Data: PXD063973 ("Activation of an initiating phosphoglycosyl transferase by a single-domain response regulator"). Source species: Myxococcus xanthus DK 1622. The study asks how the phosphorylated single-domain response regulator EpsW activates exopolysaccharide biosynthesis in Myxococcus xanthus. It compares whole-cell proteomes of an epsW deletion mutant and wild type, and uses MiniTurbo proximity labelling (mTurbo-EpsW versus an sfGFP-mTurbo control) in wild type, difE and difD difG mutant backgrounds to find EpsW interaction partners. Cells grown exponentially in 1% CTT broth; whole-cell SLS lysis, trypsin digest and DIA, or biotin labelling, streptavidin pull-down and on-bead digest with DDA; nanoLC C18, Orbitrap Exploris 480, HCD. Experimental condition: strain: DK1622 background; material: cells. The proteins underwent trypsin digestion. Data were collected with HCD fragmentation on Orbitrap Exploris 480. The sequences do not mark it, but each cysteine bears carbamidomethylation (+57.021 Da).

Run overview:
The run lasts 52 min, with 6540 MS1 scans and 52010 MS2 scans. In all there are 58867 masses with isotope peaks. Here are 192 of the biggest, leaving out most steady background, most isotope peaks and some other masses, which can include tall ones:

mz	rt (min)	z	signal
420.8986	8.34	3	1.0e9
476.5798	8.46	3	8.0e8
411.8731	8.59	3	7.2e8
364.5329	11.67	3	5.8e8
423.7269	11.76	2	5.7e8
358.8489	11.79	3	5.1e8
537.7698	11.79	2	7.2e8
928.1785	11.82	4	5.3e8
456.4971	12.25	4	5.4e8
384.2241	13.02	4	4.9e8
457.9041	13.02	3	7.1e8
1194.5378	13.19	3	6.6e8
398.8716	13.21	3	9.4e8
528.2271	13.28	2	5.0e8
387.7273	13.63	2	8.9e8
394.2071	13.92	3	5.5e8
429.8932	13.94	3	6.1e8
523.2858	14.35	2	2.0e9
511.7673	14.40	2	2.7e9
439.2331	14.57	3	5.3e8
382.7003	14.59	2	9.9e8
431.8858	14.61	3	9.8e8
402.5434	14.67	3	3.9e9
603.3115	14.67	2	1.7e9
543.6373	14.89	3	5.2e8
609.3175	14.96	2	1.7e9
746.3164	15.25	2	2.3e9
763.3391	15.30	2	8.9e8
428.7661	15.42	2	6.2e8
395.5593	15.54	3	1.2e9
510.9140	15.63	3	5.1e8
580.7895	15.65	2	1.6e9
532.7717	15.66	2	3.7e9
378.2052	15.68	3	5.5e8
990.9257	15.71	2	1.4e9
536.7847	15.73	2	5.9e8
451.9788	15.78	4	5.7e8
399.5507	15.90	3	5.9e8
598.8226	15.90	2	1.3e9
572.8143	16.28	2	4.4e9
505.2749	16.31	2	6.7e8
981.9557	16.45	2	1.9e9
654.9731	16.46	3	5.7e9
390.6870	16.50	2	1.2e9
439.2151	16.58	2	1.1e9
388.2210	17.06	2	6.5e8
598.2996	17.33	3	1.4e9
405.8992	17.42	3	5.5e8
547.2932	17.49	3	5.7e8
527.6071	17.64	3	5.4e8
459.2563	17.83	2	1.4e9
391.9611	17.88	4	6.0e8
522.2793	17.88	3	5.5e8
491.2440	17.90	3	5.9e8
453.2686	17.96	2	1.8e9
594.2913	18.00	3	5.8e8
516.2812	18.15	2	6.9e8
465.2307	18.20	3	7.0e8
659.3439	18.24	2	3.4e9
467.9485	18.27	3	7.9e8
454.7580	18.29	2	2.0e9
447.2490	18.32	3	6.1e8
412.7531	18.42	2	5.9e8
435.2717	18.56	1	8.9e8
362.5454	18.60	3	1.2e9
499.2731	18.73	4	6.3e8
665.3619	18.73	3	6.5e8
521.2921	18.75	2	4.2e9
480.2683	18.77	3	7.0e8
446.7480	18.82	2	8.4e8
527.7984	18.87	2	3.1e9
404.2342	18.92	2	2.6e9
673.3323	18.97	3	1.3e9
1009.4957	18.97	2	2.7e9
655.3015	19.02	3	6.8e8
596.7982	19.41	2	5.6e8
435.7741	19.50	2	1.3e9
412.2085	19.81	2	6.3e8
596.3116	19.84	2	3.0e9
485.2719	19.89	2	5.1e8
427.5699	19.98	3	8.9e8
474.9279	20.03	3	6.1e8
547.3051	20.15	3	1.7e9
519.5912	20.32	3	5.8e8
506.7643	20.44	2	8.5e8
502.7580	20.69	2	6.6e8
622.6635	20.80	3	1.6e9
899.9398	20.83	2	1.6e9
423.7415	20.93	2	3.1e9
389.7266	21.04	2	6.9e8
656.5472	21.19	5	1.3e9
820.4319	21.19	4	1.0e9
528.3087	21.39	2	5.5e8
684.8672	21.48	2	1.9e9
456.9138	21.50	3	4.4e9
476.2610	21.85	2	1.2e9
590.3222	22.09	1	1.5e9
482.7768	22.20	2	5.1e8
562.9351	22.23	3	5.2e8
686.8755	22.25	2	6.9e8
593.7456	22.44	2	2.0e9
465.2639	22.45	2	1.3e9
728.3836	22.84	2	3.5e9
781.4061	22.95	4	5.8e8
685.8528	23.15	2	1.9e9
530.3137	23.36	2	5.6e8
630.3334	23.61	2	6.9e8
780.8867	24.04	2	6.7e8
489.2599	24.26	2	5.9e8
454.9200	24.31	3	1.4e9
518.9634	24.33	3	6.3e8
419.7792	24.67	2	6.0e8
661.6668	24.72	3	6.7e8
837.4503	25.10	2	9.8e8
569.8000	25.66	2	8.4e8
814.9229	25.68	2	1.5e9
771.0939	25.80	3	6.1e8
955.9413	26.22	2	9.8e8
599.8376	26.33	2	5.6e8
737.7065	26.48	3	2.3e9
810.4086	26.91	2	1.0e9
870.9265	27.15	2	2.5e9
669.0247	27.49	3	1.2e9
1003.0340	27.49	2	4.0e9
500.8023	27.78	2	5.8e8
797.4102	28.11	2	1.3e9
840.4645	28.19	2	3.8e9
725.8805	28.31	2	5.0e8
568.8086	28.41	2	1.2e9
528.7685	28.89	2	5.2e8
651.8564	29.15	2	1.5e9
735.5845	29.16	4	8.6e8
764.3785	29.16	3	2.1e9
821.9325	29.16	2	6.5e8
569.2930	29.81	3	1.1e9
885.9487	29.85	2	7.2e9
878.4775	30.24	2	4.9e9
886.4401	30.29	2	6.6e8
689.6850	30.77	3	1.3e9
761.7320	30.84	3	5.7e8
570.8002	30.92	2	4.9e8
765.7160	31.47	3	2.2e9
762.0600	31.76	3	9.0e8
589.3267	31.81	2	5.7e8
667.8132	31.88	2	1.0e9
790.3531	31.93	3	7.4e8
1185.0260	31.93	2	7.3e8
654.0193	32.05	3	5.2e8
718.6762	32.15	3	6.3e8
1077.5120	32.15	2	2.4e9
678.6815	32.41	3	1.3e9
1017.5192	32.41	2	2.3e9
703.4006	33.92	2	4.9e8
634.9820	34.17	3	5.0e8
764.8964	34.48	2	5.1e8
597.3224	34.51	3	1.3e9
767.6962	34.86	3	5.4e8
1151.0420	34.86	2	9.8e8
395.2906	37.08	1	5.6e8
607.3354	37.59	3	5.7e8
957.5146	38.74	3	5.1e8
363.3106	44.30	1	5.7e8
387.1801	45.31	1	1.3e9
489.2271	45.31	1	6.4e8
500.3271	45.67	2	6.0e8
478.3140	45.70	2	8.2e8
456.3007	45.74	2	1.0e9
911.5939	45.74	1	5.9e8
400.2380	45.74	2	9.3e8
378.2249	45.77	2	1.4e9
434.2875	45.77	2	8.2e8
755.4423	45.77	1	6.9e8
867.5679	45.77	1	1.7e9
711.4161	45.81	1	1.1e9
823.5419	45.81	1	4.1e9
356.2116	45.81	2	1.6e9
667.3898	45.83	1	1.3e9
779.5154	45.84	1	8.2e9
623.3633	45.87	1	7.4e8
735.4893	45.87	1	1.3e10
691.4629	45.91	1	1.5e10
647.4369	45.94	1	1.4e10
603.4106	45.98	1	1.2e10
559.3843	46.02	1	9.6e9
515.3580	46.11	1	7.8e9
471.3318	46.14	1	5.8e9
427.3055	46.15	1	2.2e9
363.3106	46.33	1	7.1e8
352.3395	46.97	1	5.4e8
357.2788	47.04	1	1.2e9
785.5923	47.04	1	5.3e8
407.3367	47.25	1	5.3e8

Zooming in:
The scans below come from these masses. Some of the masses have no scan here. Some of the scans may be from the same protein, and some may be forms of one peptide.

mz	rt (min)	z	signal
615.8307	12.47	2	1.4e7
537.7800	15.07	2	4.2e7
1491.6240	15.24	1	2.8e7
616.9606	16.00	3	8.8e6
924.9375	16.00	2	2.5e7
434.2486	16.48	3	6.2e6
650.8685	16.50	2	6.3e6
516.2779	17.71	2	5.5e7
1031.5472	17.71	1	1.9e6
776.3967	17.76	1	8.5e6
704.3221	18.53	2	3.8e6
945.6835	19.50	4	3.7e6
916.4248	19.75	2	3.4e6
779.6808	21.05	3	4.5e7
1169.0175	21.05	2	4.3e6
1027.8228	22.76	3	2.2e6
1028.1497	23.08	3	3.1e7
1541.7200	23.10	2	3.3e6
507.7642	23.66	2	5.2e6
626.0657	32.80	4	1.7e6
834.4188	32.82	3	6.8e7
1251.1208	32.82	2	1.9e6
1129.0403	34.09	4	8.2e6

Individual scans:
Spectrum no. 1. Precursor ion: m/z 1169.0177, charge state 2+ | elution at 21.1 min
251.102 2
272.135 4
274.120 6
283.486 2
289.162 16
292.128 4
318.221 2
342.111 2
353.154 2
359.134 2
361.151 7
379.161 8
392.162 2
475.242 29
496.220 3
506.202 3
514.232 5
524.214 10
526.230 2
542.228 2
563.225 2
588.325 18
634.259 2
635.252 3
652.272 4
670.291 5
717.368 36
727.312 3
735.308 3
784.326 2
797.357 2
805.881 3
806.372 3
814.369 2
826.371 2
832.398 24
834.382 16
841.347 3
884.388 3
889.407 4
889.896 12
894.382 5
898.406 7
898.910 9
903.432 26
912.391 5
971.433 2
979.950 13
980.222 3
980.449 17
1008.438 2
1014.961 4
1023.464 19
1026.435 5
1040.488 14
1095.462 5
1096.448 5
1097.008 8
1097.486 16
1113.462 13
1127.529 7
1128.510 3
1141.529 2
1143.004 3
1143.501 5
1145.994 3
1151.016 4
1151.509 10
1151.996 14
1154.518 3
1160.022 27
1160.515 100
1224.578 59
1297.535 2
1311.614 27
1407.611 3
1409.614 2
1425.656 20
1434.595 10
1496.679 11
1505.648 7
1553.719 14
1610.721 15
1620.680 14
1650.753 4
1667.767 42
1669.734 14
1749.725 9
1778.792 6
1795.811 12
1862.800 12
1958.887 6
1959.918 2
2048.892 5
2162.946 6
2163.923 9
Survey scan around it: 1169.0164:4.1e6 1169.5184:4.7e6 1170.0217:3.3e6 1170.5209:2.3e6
Interpreted peaks: 289.162 = y2, 475.242 = y3, 588.325 = y4, 717.368 = y5, 832.398 = y6, 903.432 = y7, 1040.488 = y8, 1127.529 = y9, 1224.578 = y10, 1311.614 = y11, 1425.656 = y12, 1496.679 = y13, 1553.719 = y14, 1610.721 = y15, 805.881 = y15(2+), 1667.767 = y16, 834.382 = y16(2+), 1795.811 = y17, 898.406 = y17(2+), 1958.887 = y18, 979.950 = y18(2+), 1023.464 = y19(2+), 1097.008 = y20(2+), 292.128 = b3, 379.161 = b4, 542.228 = b5, 670.291 = b6, 727.312 = b7, 784.326 = b8, 841.347 = b9, 912.391 = b10, 1026.435 = b11, 1113.462 = b12, 1297.535 = b14, 1434.595 = b15, 1505.648 = b16, 1620.680 = b17, 1749.725 = b18, 1862.800 = b19, 2048.892 = b20, 2162.946 = b21, 272.135 = y2-NH3, 814.369 = y6-H2O, 797.357 = y15-NH3(2+), 1650.753 = y16-NH3, 1778.792 = y17-NH3, 889.407 = y17-H2O(2+), 889.896 = y17-NH3(2+), 971.433 = y18-NH3(2+), 1014.961 = y19-NH3(2+), 274.120 = b3-H2O, 361.151 = b4-H2O, 524.214 = b5-H2O, 652.272 = b6-H2O, 894.382 = b10-H2O, 1095.462 = b12-H2O, 1096.448 = b12-NH3, 514.232 = a5, 884.388 = a10, 1160.022 = prec-H2O(2+), 1160.515 = prec-NH3(2+), 251.102 = SY internal, 526.230 = FSYQ internal, 898.910 = y17(2+) 13C, 980.449 = y18(2+) 13C
Suggested sequence: GSFSYQGGGANSPSHADEIWNR
Match confidence: 99%

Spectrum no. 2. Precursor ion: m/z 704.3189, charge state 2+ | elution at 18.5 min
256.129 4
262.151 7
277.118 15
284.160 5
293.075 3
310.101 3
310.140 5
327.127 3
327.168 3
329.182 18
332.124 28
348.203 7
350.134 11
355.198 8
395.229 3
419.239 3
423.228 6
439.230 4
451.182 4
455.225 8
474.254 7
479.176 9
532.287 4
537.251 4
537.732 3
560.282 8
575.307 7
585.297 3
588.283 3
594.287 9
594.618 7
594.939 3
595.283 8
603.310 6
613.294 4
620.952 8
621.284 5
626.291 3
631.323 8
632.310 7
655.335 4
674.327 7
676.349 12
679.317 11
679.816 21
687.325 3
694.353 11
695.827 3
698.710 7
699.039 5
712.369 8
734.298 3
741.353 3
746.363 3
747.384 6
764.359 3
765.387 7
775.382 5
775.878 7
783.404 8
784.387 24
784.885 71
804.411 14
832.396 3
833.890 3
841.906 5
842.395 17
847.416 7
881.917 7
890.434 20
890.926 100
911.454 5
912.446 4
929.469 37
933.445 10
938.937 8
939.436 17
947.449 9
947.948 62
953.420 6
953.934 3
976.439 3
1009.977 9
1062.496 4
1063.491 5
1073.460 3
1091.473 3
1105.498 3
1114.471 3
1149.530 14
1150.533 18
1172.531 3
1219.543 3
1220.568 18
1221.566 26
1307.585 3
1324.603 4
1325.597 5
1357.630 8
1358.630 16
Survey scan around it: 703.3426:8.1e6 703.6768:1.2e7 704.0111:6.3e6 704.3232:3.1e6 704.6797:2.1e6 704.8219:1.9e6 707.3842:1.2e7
Interpreted peaks: 603.310 = y6, 929.469 = y10, 350.134 = b3, 479.176 = b4, 734.298 = b7, 1091.473 = b11, 585.297 = y6-H2O, 911.454 = y10-H2O, 912.446 = y10-NH3, 332.124 = b3-H2O, 1073.460 = b11-H2O, 1172.531 = b12-H2O, 451.182 = a4
Suggested sequence: DSFEPGTAQGTVAQ
Match confidence: 70%

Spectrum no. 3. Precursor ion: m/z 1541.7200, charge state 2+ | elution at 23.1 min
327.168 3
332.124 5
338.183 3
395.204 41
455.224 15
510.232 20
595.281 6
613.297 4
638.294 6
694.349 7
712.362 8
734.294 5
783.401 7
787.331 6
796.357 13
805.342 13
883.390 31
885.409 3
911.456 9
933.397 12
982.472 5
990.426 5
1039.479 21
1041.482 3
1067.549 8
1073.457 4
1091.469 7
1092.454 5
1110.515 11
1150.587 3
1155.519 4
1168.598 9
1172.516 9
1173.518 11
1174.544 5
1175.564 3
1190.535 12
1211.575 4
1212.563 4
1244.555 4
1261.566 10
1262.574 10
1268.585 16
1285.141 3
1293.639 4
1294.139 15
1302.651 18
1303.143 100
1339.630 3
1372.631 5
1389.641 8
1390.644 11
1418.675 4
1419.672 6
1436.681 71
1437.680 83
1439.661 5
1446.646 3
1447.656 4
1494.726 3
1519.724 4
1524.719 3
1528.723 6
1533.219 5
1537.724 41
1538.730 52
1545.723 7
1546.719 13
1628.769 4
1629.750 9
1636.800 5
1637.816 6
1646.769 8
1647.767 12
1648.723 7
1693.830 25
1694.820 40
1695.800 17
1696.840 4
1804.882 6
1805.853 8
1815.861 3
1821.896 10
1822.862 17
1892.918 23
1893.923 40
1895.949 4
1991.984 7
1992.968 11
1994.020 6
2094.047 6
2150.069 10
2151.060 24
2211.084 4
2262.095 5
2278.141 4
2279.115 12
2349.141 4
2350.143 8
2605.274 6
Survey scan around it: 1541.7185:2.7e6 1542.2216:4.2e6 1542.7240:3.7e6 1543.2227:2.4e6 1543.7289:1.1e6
Interpreted peaks: 338.183 = y2, 395.204 = y3, 510.232 = y4, 638.294 = y5, 796.357 = y7, 883.390 = y8, 982.472 = y9, 1039.479 = y10, 1110.515 = y11, 1211.575 = y12, 1268.585 = y13, 1339.630 = y14, 1436.681 = y15, 1537.724 = y16, 1636.800 = y17, 1693.830 = y18, 1821.896 = y19, 911.456 = y19(2+), 1892.918 = y20, 1991.984 = y21, 2150.069 = y23, 2278.141 = y24, 2349.141 = y25, 1302.651 = y28(2+), 734.294 = b7, 805.342 = b8, 933.397 = b9, 990.426 = b10, 1091.469 = b11, 1190.535 = b12, 1261.566 = b13, 1389.641 = b14, 1446.646 = b15, 1545.723 = b16, 1646.769 = b17, 1418.675 = y15-H2O, 1419.672 = y15-NH3, 1519.724 = y16-H2O, 1804.882 = y19-NH3, 1293.639 = y28-H2O(2+), 1294.139 = y28-NH3(2+), 332.124 = b3-H2O, 787.331 = b8-H2O, 1073.457 = b11-H2O, 1172.516 = b12-H2O, 1173.518 = b12-NH3, 1244.555 = b13-NH3, 1628.769 = b17-H2O, 1629.750 = b17-NH3, 1533.219 = prec-NH3(2+), 327.168 = PGTA internal, 455.224 = PGTAQ internal, 1262.574 = b13 13C, 1390.644 = b14 13C, 1437.680 = y15 13C, 1447.656 = b15 13C, 1538.730 = y16 13C, 1546.719 = b16 13C, 1637.816 = y17 13C, 1647.767 = b17 13C, 1694.820 = y18 13C, 1893.923 = y20 13C, 2151.060 = y23 13C, 2350.143 = y25 13C
Suggested sequence: DSFEPGTAQGTVAQGVTPAGTAGVSGTQN(deam)GYR
Match confidence: 99%

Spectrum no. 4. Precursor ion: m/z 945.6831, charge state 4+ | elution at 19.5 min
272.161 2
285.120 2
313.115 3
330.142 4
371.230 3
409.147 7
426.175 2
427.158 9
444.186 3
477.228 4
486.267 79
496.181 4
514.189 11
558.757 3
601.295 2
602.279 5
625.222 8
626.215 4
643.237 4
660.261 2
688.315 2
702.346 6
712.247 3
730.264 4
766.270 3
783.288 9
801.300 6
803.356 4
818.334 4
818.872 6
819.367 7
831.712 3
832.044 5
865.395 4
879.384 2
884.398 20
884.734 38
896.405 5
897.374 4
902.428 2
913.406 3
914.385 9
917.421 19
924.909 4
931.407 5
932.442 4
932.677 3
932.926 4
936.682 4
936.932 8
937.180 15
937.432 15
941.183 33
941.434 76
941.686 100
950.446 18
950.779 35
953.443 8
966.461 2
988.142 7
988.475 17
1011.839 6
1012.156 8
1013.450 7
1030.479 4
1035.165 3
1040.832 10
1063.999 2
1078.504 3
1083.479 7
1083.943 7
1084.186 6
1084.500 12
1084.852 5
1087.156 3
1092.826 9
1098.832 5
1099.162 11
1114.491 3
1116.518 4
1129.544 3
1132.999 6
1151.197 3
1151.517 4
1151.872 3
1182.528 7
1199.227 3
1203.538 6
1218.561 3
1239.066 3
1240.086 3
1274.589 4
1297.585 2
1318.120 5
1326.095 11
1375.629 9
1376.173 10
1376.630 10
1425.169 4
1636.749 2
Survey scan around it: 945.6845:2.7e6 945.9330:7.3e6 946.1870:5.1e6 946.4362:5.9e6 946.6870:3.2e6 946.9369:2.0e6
Interpreted peaks: 486.267 = y5, 601.295 = y6, 702.346 = y7, 953.443 = y10, 477.228 = y10(2+), 1116.518 = y11, 558.757 = y11(2+), 1203.538 = y12, 602.279 = y12(2+), 1274.589 = y13, 1375.629 = y14, 688.315 = y14(2+), 1636.749 = y17, 818.872 = y17(2+), 924.909 = y19(2+), 831.712 = y25(3+), 1297.585 = y26(2+), 865.395 = y26(3+), 1326.095 = y27(2+), 884.398 = y27(3+), 917.421 = y28(3+), 1425.169 = y29(2+), 950.446 = y29(3+), 988.142 = y30(3+), 1040.832 = y32(3+), 330.142 = b4, 444.186 = b5, 660.261 = b7, 818.334 = b9, 931.407 = b10, 1030.479 = b11, 1129.544 = b12, 966.461 = b20(2+), 1098.832 = b34(3+), 879.384 = y9-NH3, 313.115 = b4-NH3, 426.175 = b5-H2O, 427.158 = b5-NH3, 514.189 = b6-NH3, 643.237 = b7-NH3, 730.264 = b8-NH3, 801.300 = b9-NH3, 913.406 = b10-H2O, 914.385 = b10-NH3, 1013.450 = b11-NH3, 1063.999 = b22-NH3(2+), 941.183 = prec-H2O(4+), 941.434 = prec-NH3(4+), 272.161 = SAI internal, 371.230 = SAIV internal, 819.367 = y17(2+) 13C, 832.044 = y25(3+) 13C, 884.734 = y27(3+) 13C, 941.686 = prec-NH3(4+) 13C, 950.779 = y29(3+) 13C, 988.475 = y30(3+) 13C, 1099.162 = b34(3+) 13C, 1376.630 = y14 13C
Suggested sequence: QGGSNSESAIVVGTSEGNRTPN(deam)GGFTASYGGHTDPGNAK
Match confidence: 90%

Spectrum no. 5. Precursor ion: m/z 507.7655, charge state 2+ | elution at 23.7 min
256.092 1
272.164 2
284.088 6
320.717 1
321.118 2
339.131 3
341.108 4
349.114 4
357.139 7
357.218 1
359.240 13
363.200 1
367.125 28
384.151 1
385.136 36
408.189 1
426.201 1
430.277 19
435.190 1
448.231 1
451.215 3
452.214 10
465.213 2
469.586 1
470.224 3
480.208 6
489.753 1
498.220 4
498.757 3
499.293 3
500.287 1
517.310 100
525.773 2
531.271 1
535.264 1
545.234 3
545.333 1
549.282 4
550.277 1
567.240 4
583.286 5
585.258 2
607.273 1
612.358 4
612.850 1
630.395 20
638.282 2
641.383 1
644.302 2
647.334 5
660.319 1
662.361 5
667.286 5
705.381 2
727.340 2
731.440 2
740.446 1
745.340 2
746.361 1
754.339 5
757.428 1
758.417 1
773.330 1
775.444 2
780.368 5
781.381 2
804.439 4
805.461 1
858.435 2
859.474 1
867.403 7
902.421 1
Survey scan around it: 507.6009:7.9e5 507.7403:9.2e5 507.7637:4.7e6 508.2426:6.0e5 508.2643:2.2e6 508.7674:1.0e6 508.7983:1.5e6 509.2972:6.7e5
Interpreted peaks: 359.240 = y3, 430.277 = y4, 517.310 = y5, 630.395 = y6, 731.440 = y7, 284.088 = b3, 385.136 = b4, 498.220 = b5, 585.258 = b6, 500.287 = y5-NH3, 357.218 = y7-H2O(2+), 367.125 = b4-H2O, 480.208 = b5-H2O, 567.240 = b6-H2O, 638.282 = b7-H2O, 256.092 = a3, 357.139 = a4, 470.224 = a5, 498.757 = prec-H2O(2+)
Suggested sequence: (pyro)-QGDTLSAIAR
Match confidence: 99%
Likely interfering peptide: REGSDVTIITWSR (3+), giving 448.231 = y3, 545.234 = b5, 549.282 = y4, 644.302 = b6, 662.361 = y5, 775.444 = y6, 858.435 = b8

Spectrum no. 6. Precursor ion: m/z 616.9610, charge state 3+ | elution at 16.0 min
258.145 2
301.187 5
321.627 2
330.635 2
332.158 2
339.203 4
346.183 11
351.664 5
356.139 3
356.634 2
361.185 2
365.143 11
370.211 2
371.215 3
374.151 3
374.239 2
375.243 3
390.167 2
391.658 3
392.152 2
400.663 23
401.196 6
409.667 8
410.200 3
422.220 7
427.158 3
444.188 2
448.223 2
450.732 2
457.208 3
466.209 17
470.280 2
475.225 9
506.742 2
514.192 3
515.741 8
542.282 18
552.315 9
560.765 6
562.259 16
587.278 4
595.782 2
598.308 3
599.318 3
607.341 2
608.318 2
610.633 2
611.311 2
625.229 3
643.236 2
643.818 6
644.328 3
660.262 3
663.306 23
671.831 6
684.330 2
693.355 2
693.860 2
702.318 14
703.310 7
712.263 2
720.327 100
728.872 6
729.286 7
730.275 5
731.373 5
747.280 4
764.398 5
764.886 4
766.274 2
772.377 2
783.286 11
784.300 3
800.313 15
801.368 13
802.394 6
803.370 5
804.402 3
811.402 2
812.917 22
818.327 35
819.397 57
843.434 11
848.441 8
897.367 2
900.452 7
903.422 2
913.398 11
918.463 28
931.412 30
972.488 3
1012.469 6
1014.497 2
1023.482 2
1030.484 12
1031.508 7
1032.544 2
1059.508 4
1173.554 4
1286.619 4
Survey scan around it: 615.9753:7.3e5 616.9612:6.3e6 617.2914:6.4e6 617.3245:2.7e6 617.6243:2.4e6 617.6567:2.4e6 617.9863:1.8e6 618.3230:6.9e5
Against scan 4, this peptide measures about 1930.84 Da lighter. Shared peaks include that scan's b5, b7, b9, b10 and b11. Moved by the same mass, divided by the ion's charge: that scan's y26(2+) to 332.158 (y6(2+) here).
Interpreted peaks: 346.183 = y3, 475.225 = y4, 562.259 = y5, 663.306 = y6, 332.158 = y6(2+), 720.327 = y7, 819.397 = y8, 410.200 = y8(2+), 918.463 = y9, 444.188 = b5, 660.262 = b7, 818.327 = b9, 931.412 = b10, 1030.484 = b11, 702.318 = y7-H2O, 351.664 = y7-H2O(2+), 401.196 = y8-H2O(2+), 900.452 = y9-H2O, 450.732 = y9-H2O(2+), 427.158 = b5-NH3, 514.192 = b6-NH3, 643.236 = b7-NH3, 729.286 = b8-H2O, 800.313 = b9-H2O, 913.398 = b10-H2O, 1012.469 = b11-H2O, 903.422 = a10, 258.145 = VGT internal
Suggested sequence: QGGSNSESAIVVGTSEGNR
Match confidence: 99%

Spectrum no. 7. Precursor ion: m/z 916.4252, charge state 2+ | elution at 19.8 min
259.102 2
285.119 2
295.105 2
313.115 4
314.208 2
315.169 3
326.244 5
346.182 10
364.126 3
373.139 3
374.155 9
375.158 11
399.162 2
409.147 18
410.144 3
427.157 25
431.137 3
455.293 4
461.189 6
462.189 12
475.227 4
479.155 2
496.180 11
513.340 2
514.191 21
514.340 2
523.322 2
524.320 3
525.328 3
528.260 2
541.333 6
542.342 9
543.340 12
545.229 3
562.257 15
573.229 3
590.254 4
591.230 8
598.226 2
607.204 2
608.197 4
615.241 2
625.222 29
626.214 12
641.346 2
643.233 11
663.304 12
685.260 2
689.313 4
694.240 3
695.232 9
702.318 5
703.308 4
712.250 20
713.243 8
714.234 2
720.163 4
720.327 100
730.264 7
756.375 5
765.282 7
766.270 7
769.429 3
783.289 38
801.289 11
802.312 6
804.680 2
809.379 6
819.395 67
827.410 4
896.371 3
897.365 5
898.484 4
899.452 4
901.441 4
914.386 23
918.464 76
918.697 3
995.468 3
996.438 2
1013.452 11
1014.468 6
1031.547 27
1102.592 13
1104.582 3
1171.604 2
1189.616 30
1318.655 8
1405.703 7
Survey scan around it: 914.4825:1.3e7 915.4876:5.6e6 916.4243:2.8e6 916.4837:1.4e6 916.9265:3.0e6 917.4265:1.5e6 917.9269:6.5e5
Compared with scan 6, this peptide measures about 17.03 Da lighter. The peaks in common include scan 6's y3, y4, y5, y6, y7, y8 and y9. Moved by the same mass: scan 6's b5 to 427.157, b7 to 643.233, b10 to 914.386, b11 to 1013.452.
Interpreted peaks: 346.182 = y3, 475.227 = y4, 562.257 = y5, 663.304 = y6, 720.327 = y7, 819.395 = y8, 918.464 = y9, 1031.547 = y10, 1102.592 = y11, 1189.616 = y12, 1318.655 = y13, 1405.703 = y14, 313.115 = b4, 427.157 = b5, 514.191 = b6, 643.233 = b7, 730.264 = b8, 914.386 = b10, 1013.452 = b11, 545.229 = y5-NH3, 702.318 = y7-H2O, 703.308 = y7-NH3, 901.441 = y9-NH3, 1171.604 = y12-H2O, 295.105 = b4-H2O, 409.147 = b5-H2O, 496.180 = b6-H2O, 625.222 = b7-H2O, 712.250 = b8-H2O, 713.243 = b8-NH3, 783.289 = b9-H2O, 896.371 = b10-H2O, 897.365 = b10-NH3, 285.119 = a4, 399.162 = a5, 615.241 = a7, 259.102 = GSN internal
Suggested sequence: (pyro)-QGGSNSESAIVVGTSEGNR
Match confidence: 99%

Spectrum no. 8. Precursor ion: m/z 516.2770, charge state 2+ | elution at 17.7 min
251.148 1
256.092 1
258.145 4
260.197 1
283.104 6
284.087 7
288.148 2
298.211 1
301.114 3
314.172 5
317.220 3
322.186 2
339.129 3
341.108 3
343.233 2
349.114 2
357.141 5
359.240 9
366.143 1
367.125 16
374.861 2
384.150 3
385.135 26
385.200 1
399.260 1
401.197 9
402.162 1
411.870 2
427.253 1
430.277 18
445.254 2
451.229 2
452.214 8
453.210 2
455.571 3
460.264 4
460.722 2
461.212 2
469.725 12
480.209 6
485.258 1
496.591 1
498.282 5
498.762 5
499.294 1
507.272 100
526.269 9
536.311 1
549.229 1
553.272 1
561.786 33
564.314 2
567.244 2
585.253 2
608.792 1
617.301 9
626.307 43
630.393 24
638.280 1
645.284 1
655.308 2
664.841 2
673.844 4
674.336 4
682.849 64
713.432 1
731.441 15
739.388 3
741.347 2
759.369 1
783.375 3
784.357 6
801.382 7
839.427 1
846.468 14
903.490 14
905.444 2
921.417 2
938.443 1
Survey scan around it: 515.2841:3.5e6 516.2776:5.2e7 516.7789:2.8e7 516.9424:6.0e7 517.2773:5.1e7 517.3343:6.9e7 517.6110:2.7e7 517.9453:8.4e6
Against scan 5, the neutral mass is about 17.02 Da heavier. Shared peaks include that scan's y3, y4, y6 and y7. Shifted by that mass: that scan's b3 to 301.114, b4 to 402.162.
Interpreted peaks: 359.240 = y3, 430.277 = y4, 630.393 = y6, 731.441 = y7, 846.468 = y8, 903.490 = y9, 301.114 = b3, 402.162 = b4, 499.294 = y5-H2O, 713.432 = y7-H2O, 283.104 = b3-H2O, 284.087 = b3-NH3, 384.150 = b4-H2O, 385.135 = b4-NH3, 585.253 = b6-NH3, 655.308 = b7-H2O, 839.427 = b9-H2O, 507.272 = prec-H2O(2+)
Suggested sequence: QGDTLSAIAR
Match confidence: 99%
Likely interfering peptide: ALLEAIHPEDRER (3+), giving 298.211 = b3, 427.253 = b4, 460.264 = y3, 801.382 = y6, 938.443 = y7

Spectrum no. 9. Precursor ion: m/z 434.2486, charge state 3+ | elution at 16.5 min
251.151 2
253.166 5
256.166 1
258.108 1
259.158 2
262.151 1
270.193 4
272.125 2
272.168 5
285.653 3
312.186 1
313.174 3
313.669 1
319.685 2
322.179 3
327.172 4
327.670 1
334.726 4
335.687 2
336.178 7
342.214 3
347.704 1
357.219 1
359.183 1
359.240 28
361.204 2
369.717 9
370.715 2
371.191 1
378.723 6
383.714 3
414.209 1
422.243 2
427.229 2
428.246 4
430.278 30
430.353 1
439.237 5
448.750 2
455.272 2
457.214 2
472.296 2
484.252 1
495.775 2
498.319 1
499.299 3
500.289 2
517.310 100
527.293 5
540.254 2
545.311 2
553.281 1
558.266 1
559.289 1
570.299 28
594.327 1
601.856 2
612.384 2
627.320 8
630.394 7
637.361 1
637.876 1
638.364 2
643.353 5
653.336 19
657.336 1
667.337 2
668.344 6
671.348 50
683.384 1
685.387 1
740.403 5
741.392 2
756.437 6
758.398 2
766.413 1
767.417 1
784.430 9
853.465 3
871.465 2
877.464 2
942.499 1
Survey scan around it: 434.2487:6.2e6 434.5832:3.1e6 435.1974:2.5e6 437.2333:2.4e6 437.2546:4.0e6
Against scan 8, this peptide measures about 269.18 Da heavier. The peaks in common include scan 8's y3, y4 and y6. Shifted by that mass: scan 8's b3 to 570.299 (b5 here), b4 to 671.348 (b6 here).
Interpreted peaks: 359.240 = y3, 430.278 = y4, 517.310 = y5, 259.158 = y5(2+), 630.394 = y6, 594.327 = y11(2+), 270.193 = b2, 455.272 = b4, 570.299 = b5, 285.653 = b5(2+), 671.348 = b6, 336.178 = b6(2+), 784.430 = b7, 871.465 = b8, 942.499 = b9, 342.214 = y3-NH3, 499.299 = y5-H2O, 612.384 = y6-H2O, 357.219 = y7-H2O(2+), 253.166 = b2-NH3, 653.336 = b6-H2O, 327.172 = b6-H2O(2+), 383.714 = b7-H2O(2+), 427.229 = b8-H2O(2+), 643.353 = a6, 756.437 = a7, 428.246 = prec-H2O(3+), 256.166 = AIA internal, 457.214 = RQGD internal
Suggested sequence: IRQGDTLSAIAR
Match confidence: 99%

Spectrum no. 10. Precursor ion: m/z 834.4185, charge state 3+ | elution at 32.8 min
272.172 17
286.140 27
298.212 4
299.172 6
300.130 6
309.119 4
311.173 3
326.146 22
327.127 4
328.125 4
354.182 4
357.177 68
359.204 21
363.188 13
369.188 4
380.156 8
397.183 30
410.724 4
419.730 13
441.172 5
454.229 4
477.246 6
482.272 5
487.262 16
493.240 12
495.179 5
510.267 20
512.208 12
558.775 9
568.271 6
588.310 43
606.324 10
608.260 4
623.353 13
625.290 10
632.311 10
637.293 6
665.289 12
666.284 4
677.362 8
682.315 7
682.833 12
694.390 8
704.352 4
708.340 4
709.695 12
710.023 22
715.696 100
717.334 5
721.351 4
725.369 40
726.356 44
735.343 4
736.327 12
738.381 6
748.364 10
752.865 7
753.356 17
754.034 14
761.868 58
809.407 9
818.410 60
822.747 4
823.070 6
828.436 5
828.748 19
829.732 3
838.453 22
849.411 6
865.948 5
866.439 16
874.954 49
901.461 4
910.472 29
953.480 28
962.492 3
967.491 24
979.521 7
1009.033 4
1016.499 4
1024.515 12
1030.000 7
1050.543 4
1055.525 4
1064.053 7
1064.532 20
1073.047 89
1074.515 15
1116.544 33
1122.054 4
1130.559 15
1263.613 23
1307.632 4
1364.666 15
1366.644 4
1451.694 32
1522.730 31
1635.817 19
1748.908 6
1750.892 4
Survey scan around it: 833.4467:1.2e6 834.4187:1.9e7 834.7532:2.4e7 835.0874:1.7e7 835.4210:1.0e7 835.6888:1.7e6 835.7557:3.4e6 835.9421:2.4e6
Interpreted peaks: 272.172 = y2, 359.204 = y3, 487.262 = y4, 588.310 = y5, 725.369 = y6, 363.188 = y6(2+), 838.453 = y7, 419.730 = y7(2+), 953.480 = y8, 477.246 = y8(2+), 1116.544 = y9, 558.775 = y9(2+), 1263.613 = y10, 632.311 = y10(2+), 1364.666 = y11, 682.833 = y11(2+), 1451.694 = y12, 726.356 = y12(2+), 1522.730 = y13, 761.868 = y13(2+), 1635.817 = y14, 818.410 = y14(2+), 1748.908 = y15, 874.954 = y15(2+), 910.472 = y16(2+), 967.491 = y17(2+), 1024.515 = y18(2+), 1073.047 = y19(2+), 1130.559 = y20(2+), 754.034 = y20(3+), 357.177 = b4, 454.229 = b5, 568.271 = b6, 682.315 = b7, 753.356 = b8, 866.439 = b9, 979.521 = b10, 708.340 = y6-NH3, 354.182 = y6-H2O(2+), 410.724 = y7-H2O(2+), 752.865 = y13-H2O(2+), 809.407 = y14-H2O(2+), 865.948 = y15-H2O(2+), 901.461 = y16-H2O(2+), 1064.532 = y19-NH3(2+), 665.289 = b7-NH3, 735.343 = b8-H2O, 736.327 = b8-NH3, 849.411 = b9-NH3, 962.492 = b10-NH3, 828.748 = prec-NH3(3+), 286.140 = GLD internal, 298.212 = ALL internal, 299.172 = NAL internal, 300.130 = NNA internal, 326.146 = PNN internal, 327.127 = DPN internal, 397.183 = PNNA internal, 441.172 = DPNN internal, 510.267 = PNNAL internal, 623.353 = PNNALL internal
Suggested sequence: AGLDPNNALLASTFYDLHTQSPR
Match confidence: 99%

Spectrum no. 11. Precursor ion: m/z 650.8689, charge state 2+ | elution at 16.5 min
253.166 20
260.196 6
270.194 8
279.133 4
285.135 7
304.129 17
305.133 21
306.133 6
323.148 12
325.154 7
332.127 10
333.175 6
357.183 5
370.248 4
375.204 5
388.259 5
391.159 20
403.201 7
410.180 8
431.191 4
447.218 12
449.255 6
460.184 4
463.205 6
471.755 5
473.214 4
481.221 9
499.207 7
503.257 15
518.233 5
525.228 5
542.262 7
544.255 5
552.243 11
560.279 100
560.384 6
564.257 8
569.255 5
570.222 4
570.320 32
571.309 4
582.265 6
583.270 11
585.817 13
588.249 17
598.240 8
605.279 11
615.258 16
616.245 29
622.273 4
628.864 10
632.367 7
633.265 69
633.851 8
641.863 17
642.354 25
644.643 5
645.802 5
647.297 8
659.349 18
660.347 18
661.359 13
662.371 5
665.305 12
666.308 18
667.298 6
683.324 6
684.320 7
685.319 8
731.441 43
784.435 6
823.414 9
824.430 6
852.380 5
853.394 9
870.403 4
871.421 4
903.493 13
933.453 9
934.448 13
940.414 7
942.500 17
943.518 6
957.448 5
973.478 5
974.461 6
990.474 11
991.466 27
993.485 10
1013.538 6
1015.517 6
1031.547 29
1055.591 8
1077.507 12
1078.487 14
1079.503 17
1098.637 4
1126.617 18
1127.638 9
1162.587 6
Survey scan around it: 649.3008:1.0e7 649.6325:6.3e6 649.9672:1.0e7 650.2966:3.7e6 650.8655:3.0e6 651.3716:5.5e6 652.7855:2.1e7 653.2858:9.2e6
Same neutral mass as scan 9, in a different charge state and at about the same time. Recurring here: that scan's b2, b7 and b9.
Interpreted peaks: 731.441 = y7, 903.493 = y9, 1031.547 = y10, 270.194 = b2, 784.435 = b7, 942.500 = b9, 471.755 = b9(2+), 1055.591 = b10, 1126.617 = b11, 1013.538 = y10-H2O, 585.817 = y11-NH3(2+), 253.166 = b2-NH3, 1098.637 = a11, 641.863 = prec-H2O(2+), 642.354 = prec-NH3(2+)
Suggested sequence: IRQGDTLSAIAR
Match confidence: 99%

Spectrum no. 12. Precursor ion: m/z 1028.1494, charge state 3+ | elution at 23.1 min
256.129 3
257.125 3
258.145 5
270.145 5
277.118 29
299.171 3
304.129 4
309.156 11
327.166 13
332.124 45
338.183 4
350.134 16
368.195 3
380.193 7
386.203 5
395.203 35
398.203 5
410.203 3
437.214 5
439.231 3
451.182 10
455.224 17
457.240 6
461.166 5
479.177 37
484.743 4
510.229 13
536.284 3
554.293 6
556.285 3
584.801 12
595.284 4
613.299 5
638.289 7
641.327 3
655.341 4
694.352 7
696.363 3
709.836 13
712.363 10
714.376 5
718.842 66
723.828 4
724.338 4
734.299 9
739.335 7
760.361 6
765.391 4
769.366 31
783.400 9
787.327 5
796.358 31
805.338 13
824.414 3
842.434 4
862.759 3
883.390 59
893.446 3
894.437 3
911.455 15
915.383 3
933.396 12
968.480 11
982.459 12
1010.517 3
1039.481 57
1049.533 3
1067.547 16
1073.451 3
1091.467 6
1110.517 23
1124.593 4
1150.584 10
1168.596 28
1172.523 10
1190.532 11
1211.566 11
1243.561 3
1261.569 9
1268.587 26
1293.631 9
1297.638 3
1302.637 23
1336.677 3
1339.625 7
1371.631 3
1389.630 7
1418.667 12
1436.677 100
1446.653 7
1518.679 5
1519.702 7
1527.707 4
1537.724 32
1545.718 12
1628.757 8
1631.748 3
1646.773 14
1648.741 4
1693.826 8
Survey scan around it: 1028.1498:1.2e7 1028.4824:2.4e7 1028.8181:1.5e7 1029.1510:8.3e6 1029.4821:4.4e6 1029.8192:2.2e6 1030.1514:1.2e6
Same neutral mass as scan 3, in a different charge state and at about the same time. Shared peaks include scan 3's y11, y12, y13, y14, y15, y16, y18 and y28(2+).
Interpreted peaks: 338.183 = y2, 395.203 = y3, 510.229 = y4, 638.289 = y5, 739.335 = y6, 796.358 = y7, 883.390 = y8, 982.459 = y9, 1039.481 = y10, 1110.517 = y11, 1211.566 = y12, 1268.587 = y13, 1339.625 = y14, 1436.677 = y15, 718.842 = y15(2+), 1537.724 = y16, 769.366 = y16(2+), 1693.826 = y18, 1302.637 = y28(2+), 350.134 = b3, 479.177 = b4, 734.299 = b7, 805.338 = b8, 933.396 = b9, 1091.467 = b11, 1190.532 = b12, 1261.569 = b13, 1389.630 = b14, 1446.653 = b15, 1545.718 = b16, 1646.773 = b17, 1418.667 = y15-H2O, 709.836 = y15-H2O(2+), 1519.702 = y16-H2O, 760.361 = y16-H2O(2+), 1293.631 = y28-H2O(2+), 332.124 = b3-H2O, 461.166 = b4-H2O, 787.327 = b8-H2O, 915.383 = b9-H2O, 1073.451 = b11-H2O, 1172.523 = b12-H2O, 1243.561 = b13-H2O, 1527.707 = b16-H2O, 1628.757 = b17-H2O, 451.182 = a4, 256.129 = PGT internal, 257.125 = AQG internal, 258.145 = GTV internal, 270.145 = TPA internal, 277.118 = FE internal, 299.171 = VAQ internal, 327.166 = PGTA internal, 386.203 = QGTV internal, 398.203 = PAGTA internal, 455.224 = PGTAQ internal
Suggested sequence: DSFEPGTAQGTVAQGVTPAGTAGVSGTQN(deam)GYR
Match confidence: 99%

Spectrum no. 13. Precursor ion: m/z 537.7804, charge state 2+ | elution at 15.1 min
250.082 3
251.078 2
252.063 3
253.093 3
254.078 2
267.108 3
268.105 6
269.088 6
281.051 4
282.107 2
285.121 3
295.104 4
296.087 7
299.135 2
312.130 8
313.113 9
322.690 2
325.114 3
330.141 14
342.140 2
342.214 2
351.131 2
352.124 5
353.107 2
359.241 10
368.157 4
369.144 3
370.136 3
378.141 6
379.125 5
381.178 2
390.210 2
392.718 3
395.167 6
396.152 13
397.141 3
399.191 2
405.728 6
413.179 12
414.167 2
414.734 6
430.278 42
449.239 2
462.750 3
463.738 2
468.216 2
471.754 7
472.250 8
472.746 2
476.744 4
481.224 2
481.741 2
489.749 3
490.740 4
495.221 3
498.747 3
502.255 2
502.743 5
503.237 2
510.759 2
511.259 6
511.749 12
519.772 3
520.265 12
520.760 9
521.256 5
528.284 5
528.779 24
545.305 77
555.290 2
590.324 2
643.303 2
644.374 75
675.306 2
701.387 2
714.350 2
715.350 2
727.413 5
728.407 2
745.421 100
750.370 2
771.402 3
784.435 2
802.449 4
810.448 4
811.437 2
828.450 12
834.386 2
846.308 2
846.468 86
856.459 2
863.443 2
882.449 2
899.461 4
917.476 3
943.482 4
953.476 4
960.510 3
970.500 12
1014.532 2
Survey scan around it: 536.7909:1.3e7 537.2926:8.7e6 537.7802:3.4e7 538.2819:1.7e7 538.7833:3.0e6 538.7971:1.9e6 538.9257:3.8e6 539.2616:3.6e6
Interpreted peaks: 359.241 = y3, 430.278 = y4, 545.305 = y5, 644.374 = y6, 322.690 = y6(2+), 745.421 = y7, 846.468 = y8, 960.510 = y9, 330.141 = b3, 342.214 = y3-NH3, 528.284 = y5-NH3, 727.413 = y7-H2O, 414.734 = y8-H2O(2+), 943.482 = y9-NH3, 471.754 = y9-H2O(2+), 472.250 = y9-NH3(2+), 312.130 = b3-H2O, 313.113 = b3-NH3, 413.179 = b4-H2O, 528.779 = prec-H2O(2+)
Suggested sequence: NNTTVDALAR
Match confidence: 99%

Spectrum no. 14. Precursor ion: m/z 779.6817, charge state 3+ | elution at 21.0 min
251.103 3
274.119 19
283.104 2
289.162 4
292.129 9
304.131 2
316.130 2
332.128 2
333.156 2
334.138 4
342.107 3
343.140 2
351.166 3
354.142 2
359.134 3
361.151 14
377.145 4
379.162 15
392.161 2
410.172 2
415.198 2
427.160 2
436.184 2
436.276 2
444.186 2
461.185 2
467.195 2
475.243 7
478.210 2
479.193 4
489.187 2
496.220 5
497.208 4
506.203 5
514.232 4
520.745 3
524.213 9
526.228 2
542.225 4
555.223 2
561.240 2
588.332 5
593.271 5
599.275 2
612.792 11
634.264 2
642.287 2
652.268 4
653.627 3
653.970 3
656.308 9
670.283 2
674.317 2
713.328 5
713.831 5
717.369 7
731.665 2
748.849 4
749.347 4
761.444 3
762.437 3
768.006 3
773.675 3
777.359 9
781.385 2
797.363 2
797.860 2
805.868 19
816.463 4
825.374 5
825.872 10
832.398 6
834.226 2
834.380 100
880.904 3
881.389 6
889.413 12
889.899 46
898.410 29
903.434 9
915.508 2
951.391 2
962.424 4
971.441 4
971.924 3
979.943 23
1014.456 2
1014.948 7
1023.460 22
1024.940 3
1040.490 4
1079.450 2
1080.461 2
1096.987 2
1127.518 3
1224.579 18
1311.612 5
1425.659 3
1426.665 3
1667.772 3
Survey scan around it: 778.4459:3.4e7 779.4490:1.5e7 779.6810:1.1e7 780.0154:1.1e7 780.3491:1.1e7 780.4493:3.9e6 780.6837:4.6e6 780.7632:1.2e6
The same neutral mass as scan 1, in a different charge state and at about the same time. The peaks in common include that scan's y11, y12, y15(2+), y16(2+), y17(2+), y18(2+), y19(2+) and y20(2+).
Interpreted peaks: 289.162 = y2, 475.243 = y3, 588.332 = y4, 717.369 = y5, 832.398 = y6, 903.434 = y7, 1040.490 = y8, 520.745 = y8(2+), 1127.518 = y9, 1224.579 = y10, 612.792 = y10(2+), 1311.612 = y11, 656.308 = y11(2+), 1425.659 = y12, 713.328 = y12(2+), 748.849 = y13(2+), 777.359 = y14(2+), 805.868 = y15(2+), 834.380 = y16(2+), 898.410 = y17(2+), 979.943 = y18(2+), 1023.460 = y19(2+), 1096.987 = y20(2+), 731.665 = y20(3+), 292.129 = b3, 379.162 = b4, 542.225 = b5, 670.283 = b6, 1024.940 = b20(2+), 797.363 = y15-NH3(2+), 825.374 = y16-H2O(2+), 825.872 = y16-NH3(2+), 889.413 = y17-H2O(2+), 889.899 = y17-NH3(2+), 1014.456 = y19-H2O(2+), 1014.948 = y19-NH3(2+), 274.119 = b3-H2O, 361.151 = b4-H2O, 524.213 = b5-H2O, 652.268 = b6-H2O, 351.166 = a4, 514.232 = a5, 642.287 = a6, 773.675 = prec-H2O(3+), 251.103 = SY internal, 436.184 = SYQG internal, 526.228 = FSYQ internal, 713.831 = y12(2+) 13C, 749.347 = y13(2+) 13C, 797.860 = y15-NH3(2+) 13C, 1426.665 = y12 13C
Suggested sequence: GSFSYQGGGANSPSHADEIWNR
Match confidence: 99%

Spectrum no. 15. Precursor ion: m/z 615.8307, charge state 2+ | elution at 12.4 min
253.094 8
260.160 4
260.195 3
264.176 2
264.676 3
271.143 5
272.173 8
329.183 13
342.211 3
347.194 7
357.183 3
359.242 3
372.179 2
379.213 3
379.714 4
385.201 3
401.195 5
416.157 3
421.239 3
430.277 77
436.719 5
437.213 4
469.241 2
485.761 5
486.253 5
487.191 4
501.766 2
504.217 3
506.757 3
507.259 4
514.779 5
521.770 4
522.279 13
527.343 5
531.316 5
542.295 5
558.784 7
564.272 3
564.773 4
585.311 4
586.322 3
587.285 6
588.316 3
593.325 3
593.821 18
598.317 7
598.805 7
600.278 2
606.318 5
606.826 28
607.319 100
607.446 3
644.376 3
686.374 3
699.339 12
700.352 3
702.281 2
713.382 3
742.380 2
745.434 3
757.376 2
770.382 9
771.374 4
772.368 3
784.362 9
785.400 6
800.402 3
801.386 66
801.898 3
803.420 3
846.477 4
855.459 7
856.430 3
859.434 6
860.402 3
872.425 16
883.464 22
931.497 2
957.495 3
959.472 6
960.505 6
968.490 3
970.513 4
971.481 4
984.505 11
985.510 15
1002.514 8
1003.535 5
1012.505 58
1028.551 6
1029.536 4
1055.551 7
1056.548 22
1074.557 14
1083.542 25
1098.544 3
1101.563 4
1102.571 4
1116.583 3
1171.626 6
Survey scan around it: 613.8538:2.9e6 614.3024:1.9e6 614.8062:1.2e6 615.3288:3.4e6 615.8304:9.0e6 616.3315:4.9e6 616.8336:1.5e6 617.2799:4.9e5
Compared with scan 13, this peptide measures about 156.10 Da heavier. The peaks in common include scan 13's y3, y4, y6, y7, y8 and y9.
Interpreted peaks: 359.242 = y3, 430.277 = y4, 644.376 = y6, 745.434 = y7, 846.477 = y8, 960.505 = y9, 1074.557 = y10, 385.201 = b3, 587.285 = b5, 801.386 = b7, 401.195 = b7(2+), 872.425 = b8, 436.719 = b8(2+), 985.510 = b9, 1056.548 = b10, 342.211 = y3-NH3, 784.362 = b7-NH3, 968.490 = b9-NH3, 1028.551 = a10, 606.826 = prec-H2O(2+), 607.319 = prec-NH3(2+)
Suggested sequence: RNNTTVDALAR
Match confidence: 99%

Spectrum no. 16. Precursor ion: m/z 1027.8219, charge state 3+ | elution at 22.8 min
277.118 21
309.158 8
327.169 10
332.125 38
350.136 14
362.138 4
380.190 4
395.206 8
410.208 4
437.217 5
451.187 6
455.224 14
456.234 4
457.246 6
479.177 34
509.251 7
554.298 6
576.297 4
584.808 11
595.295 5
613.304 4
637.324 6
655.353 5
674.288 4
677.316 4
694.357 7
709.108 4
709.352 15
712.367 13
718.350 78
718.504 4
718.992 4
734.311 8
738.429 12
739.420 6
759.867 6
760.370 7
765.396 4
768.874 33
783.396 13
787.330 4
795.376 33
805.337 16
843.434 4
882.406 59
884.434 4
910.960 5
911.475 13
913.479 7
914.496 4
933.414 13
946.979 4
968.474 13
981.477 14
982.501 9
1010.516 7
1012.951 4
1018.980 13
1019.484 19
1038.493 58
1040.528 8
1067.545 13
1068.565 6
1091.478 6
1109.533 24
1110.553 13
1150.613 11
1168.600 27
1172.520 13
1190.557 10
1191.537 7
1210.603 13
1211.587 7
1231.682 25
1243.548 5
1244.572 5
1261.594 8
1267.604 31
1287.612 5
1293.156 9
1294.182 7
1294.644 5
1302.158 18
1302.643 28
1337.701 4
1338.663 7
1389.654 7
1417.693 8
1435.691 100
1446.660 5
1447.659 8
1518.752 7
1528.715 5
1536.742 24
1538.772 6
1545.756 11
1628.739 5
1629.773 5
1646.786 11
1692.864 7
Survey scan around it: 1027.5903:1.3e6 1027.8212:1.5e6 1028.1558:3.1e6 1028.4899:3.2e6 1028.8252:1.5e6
Compared with scan 3, this peptide measures about 0.98 Da lighter. The peaks in common include that scan's b7, b8, b11, b13, b14, b15, b17 and y3. Moved by the same mass: that scan's y4 to 509.251, y7 to 795.376, y8 to 882.406, y9 to 981.477, y10 to 1038.493.
Interpreted peaks: 395.206 = y3, 509.251 = y4, 795.376 = y7, 882.406 = y8, 981.477 = y9, 1038.493 = y10, 1109.533 = y11, 1210.603 = y12, 1267.604 = y13, 1338.663 = y14, 1435.691 = y15, 718.350 = y15(2+), 1536.742 = y16, 768.874 = y16(2+), 1692.864 = y18, 910.960 = y19(2+), 1302.158 = y28(2+), 350.136 = b3, 479.177 = b4, 734.311 = b7, 805.337 = b8, 1091.478 = b11, 1261.594 = b13, 1389.654 = b14, 1446.660 = b15, 1646.786 = b17, 1417.693 = y15-H2O, 709.352 = y15-H2O(2+), 1518.752 = y16-H2O, 759.867 = y16-H2O(2+), 760.370 = y16-NH3(2+), 1293.156 = y28-H2O(2+), 332.125 = b3-H2O, 787.330 = b8-H2O, 1172.520 = b12-H2O, 1243.548 = b13-H2O, 1528.715 = b16-NH3, 1628.739 = b17-H2O, 451.187 = a4, 277.118 = FE internal, 327.169 = PGTA internal, 455.224 = PGTAQ internal, 1447.659 = b15 13C
Suggested sequence: DSFEPGTAQGTVAQGVTPAGTAGVSGTQNGYR
Match confidence: 99%

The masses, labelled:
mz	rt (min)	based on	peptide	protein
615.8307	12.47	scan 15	RNNTTVDALAR	LysM domain protein (Q1DEU1)
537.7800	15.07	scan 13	NNTTVDALAR	LysM domain protein (Q1DEU1)
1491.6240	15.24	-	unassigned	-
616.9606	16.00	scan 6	QGGSNSESAIVVGTSEGNR	LysM domain protein (Q1DEU1)
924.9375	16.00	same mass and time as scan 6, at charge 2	QGGSNSESAIVVGTSEGNR	LysM domain protein (Q1DEU1)
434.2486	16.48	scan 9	IRQGDTLSAIAR	LysM domain protein (Q1DEU1)
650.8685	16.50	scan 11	IRQGDTLSAIAR	LysM domain protein (Q1DEU1)
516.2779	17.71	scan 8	QGDTLSAIAR	LysM domain protein (Q1DEU1)
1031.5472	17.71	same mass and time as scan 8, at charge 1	QGDTLSAIAR	LysM domain protein (Q1DEU1)
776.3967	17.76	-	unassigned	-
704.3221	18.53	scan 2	DSFEPGTAQGTVAQ (uncertain)	LysM domain protein (Q1DEU1), if the peptide is right
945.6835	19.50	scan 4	QGGSNSESAIVVGTSEGNRTPN(deam)GGFTASYGGHTDPGNAK	LysM domain protein (Q1DEU1)
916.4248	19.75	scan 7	(pyro)-QGGSNSESAIVVGTSEGNR	LysM domain protein (Q1DEU1)
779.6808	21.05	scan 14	GSFSYQGGGANSPSHADEIWNR	LysM domain protein (Q1DEU1)
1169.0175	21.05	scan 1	GSFSYQGGGANSPSHADEIWNR	LysM domain protein (Q1DEU1)
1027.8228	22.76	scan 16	DSFEPGTAQGTVAQGVTPAGTAGVSGTQNGYR	LysM domain protein (Q1DEU1)
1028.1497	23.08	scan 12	DSFEPGTAQGTVAQGVTPAGTAGVSGTQN(deam)GYR	LysM domain protein (Q1DEU1)
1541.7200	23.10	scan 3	DSFEPGTAQGTVAQGVTPAGTAGVSGTQN(deam)GYR	LysM domain protein (Q1DEU1)
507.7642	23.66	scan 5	(pyro)-QGDTLSAIAR	LysM domain protein (Q1DEU1)
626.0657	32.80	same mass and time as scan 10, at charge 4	AGLDPNNALLASTFYDLHTQSPR	LysM domain protein (Q1DEU1)
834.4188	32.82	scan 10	AGLDPNNALLASTFYDLHTQSPR	LysM domain protein (Q1DEU1)
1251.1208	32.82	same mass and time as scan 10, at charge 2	AGLDPNNALLASTFYDLHTQSPR	LysM domain protein (Q1DEU1)
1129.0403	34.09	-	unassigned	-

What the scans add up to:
- Scans 1, 3, 4, 5, 6, 7, 8, 9, 10, 11, 12, 13, 14, 15 and 16: 9 peptides of LysM domain protein (MXAN_0563, Q1DEU1). These scans cover residues 9-31, 79-110, 119-157, 161-182 and 198-220 of its 539 residues. Scan 2 may belong here too.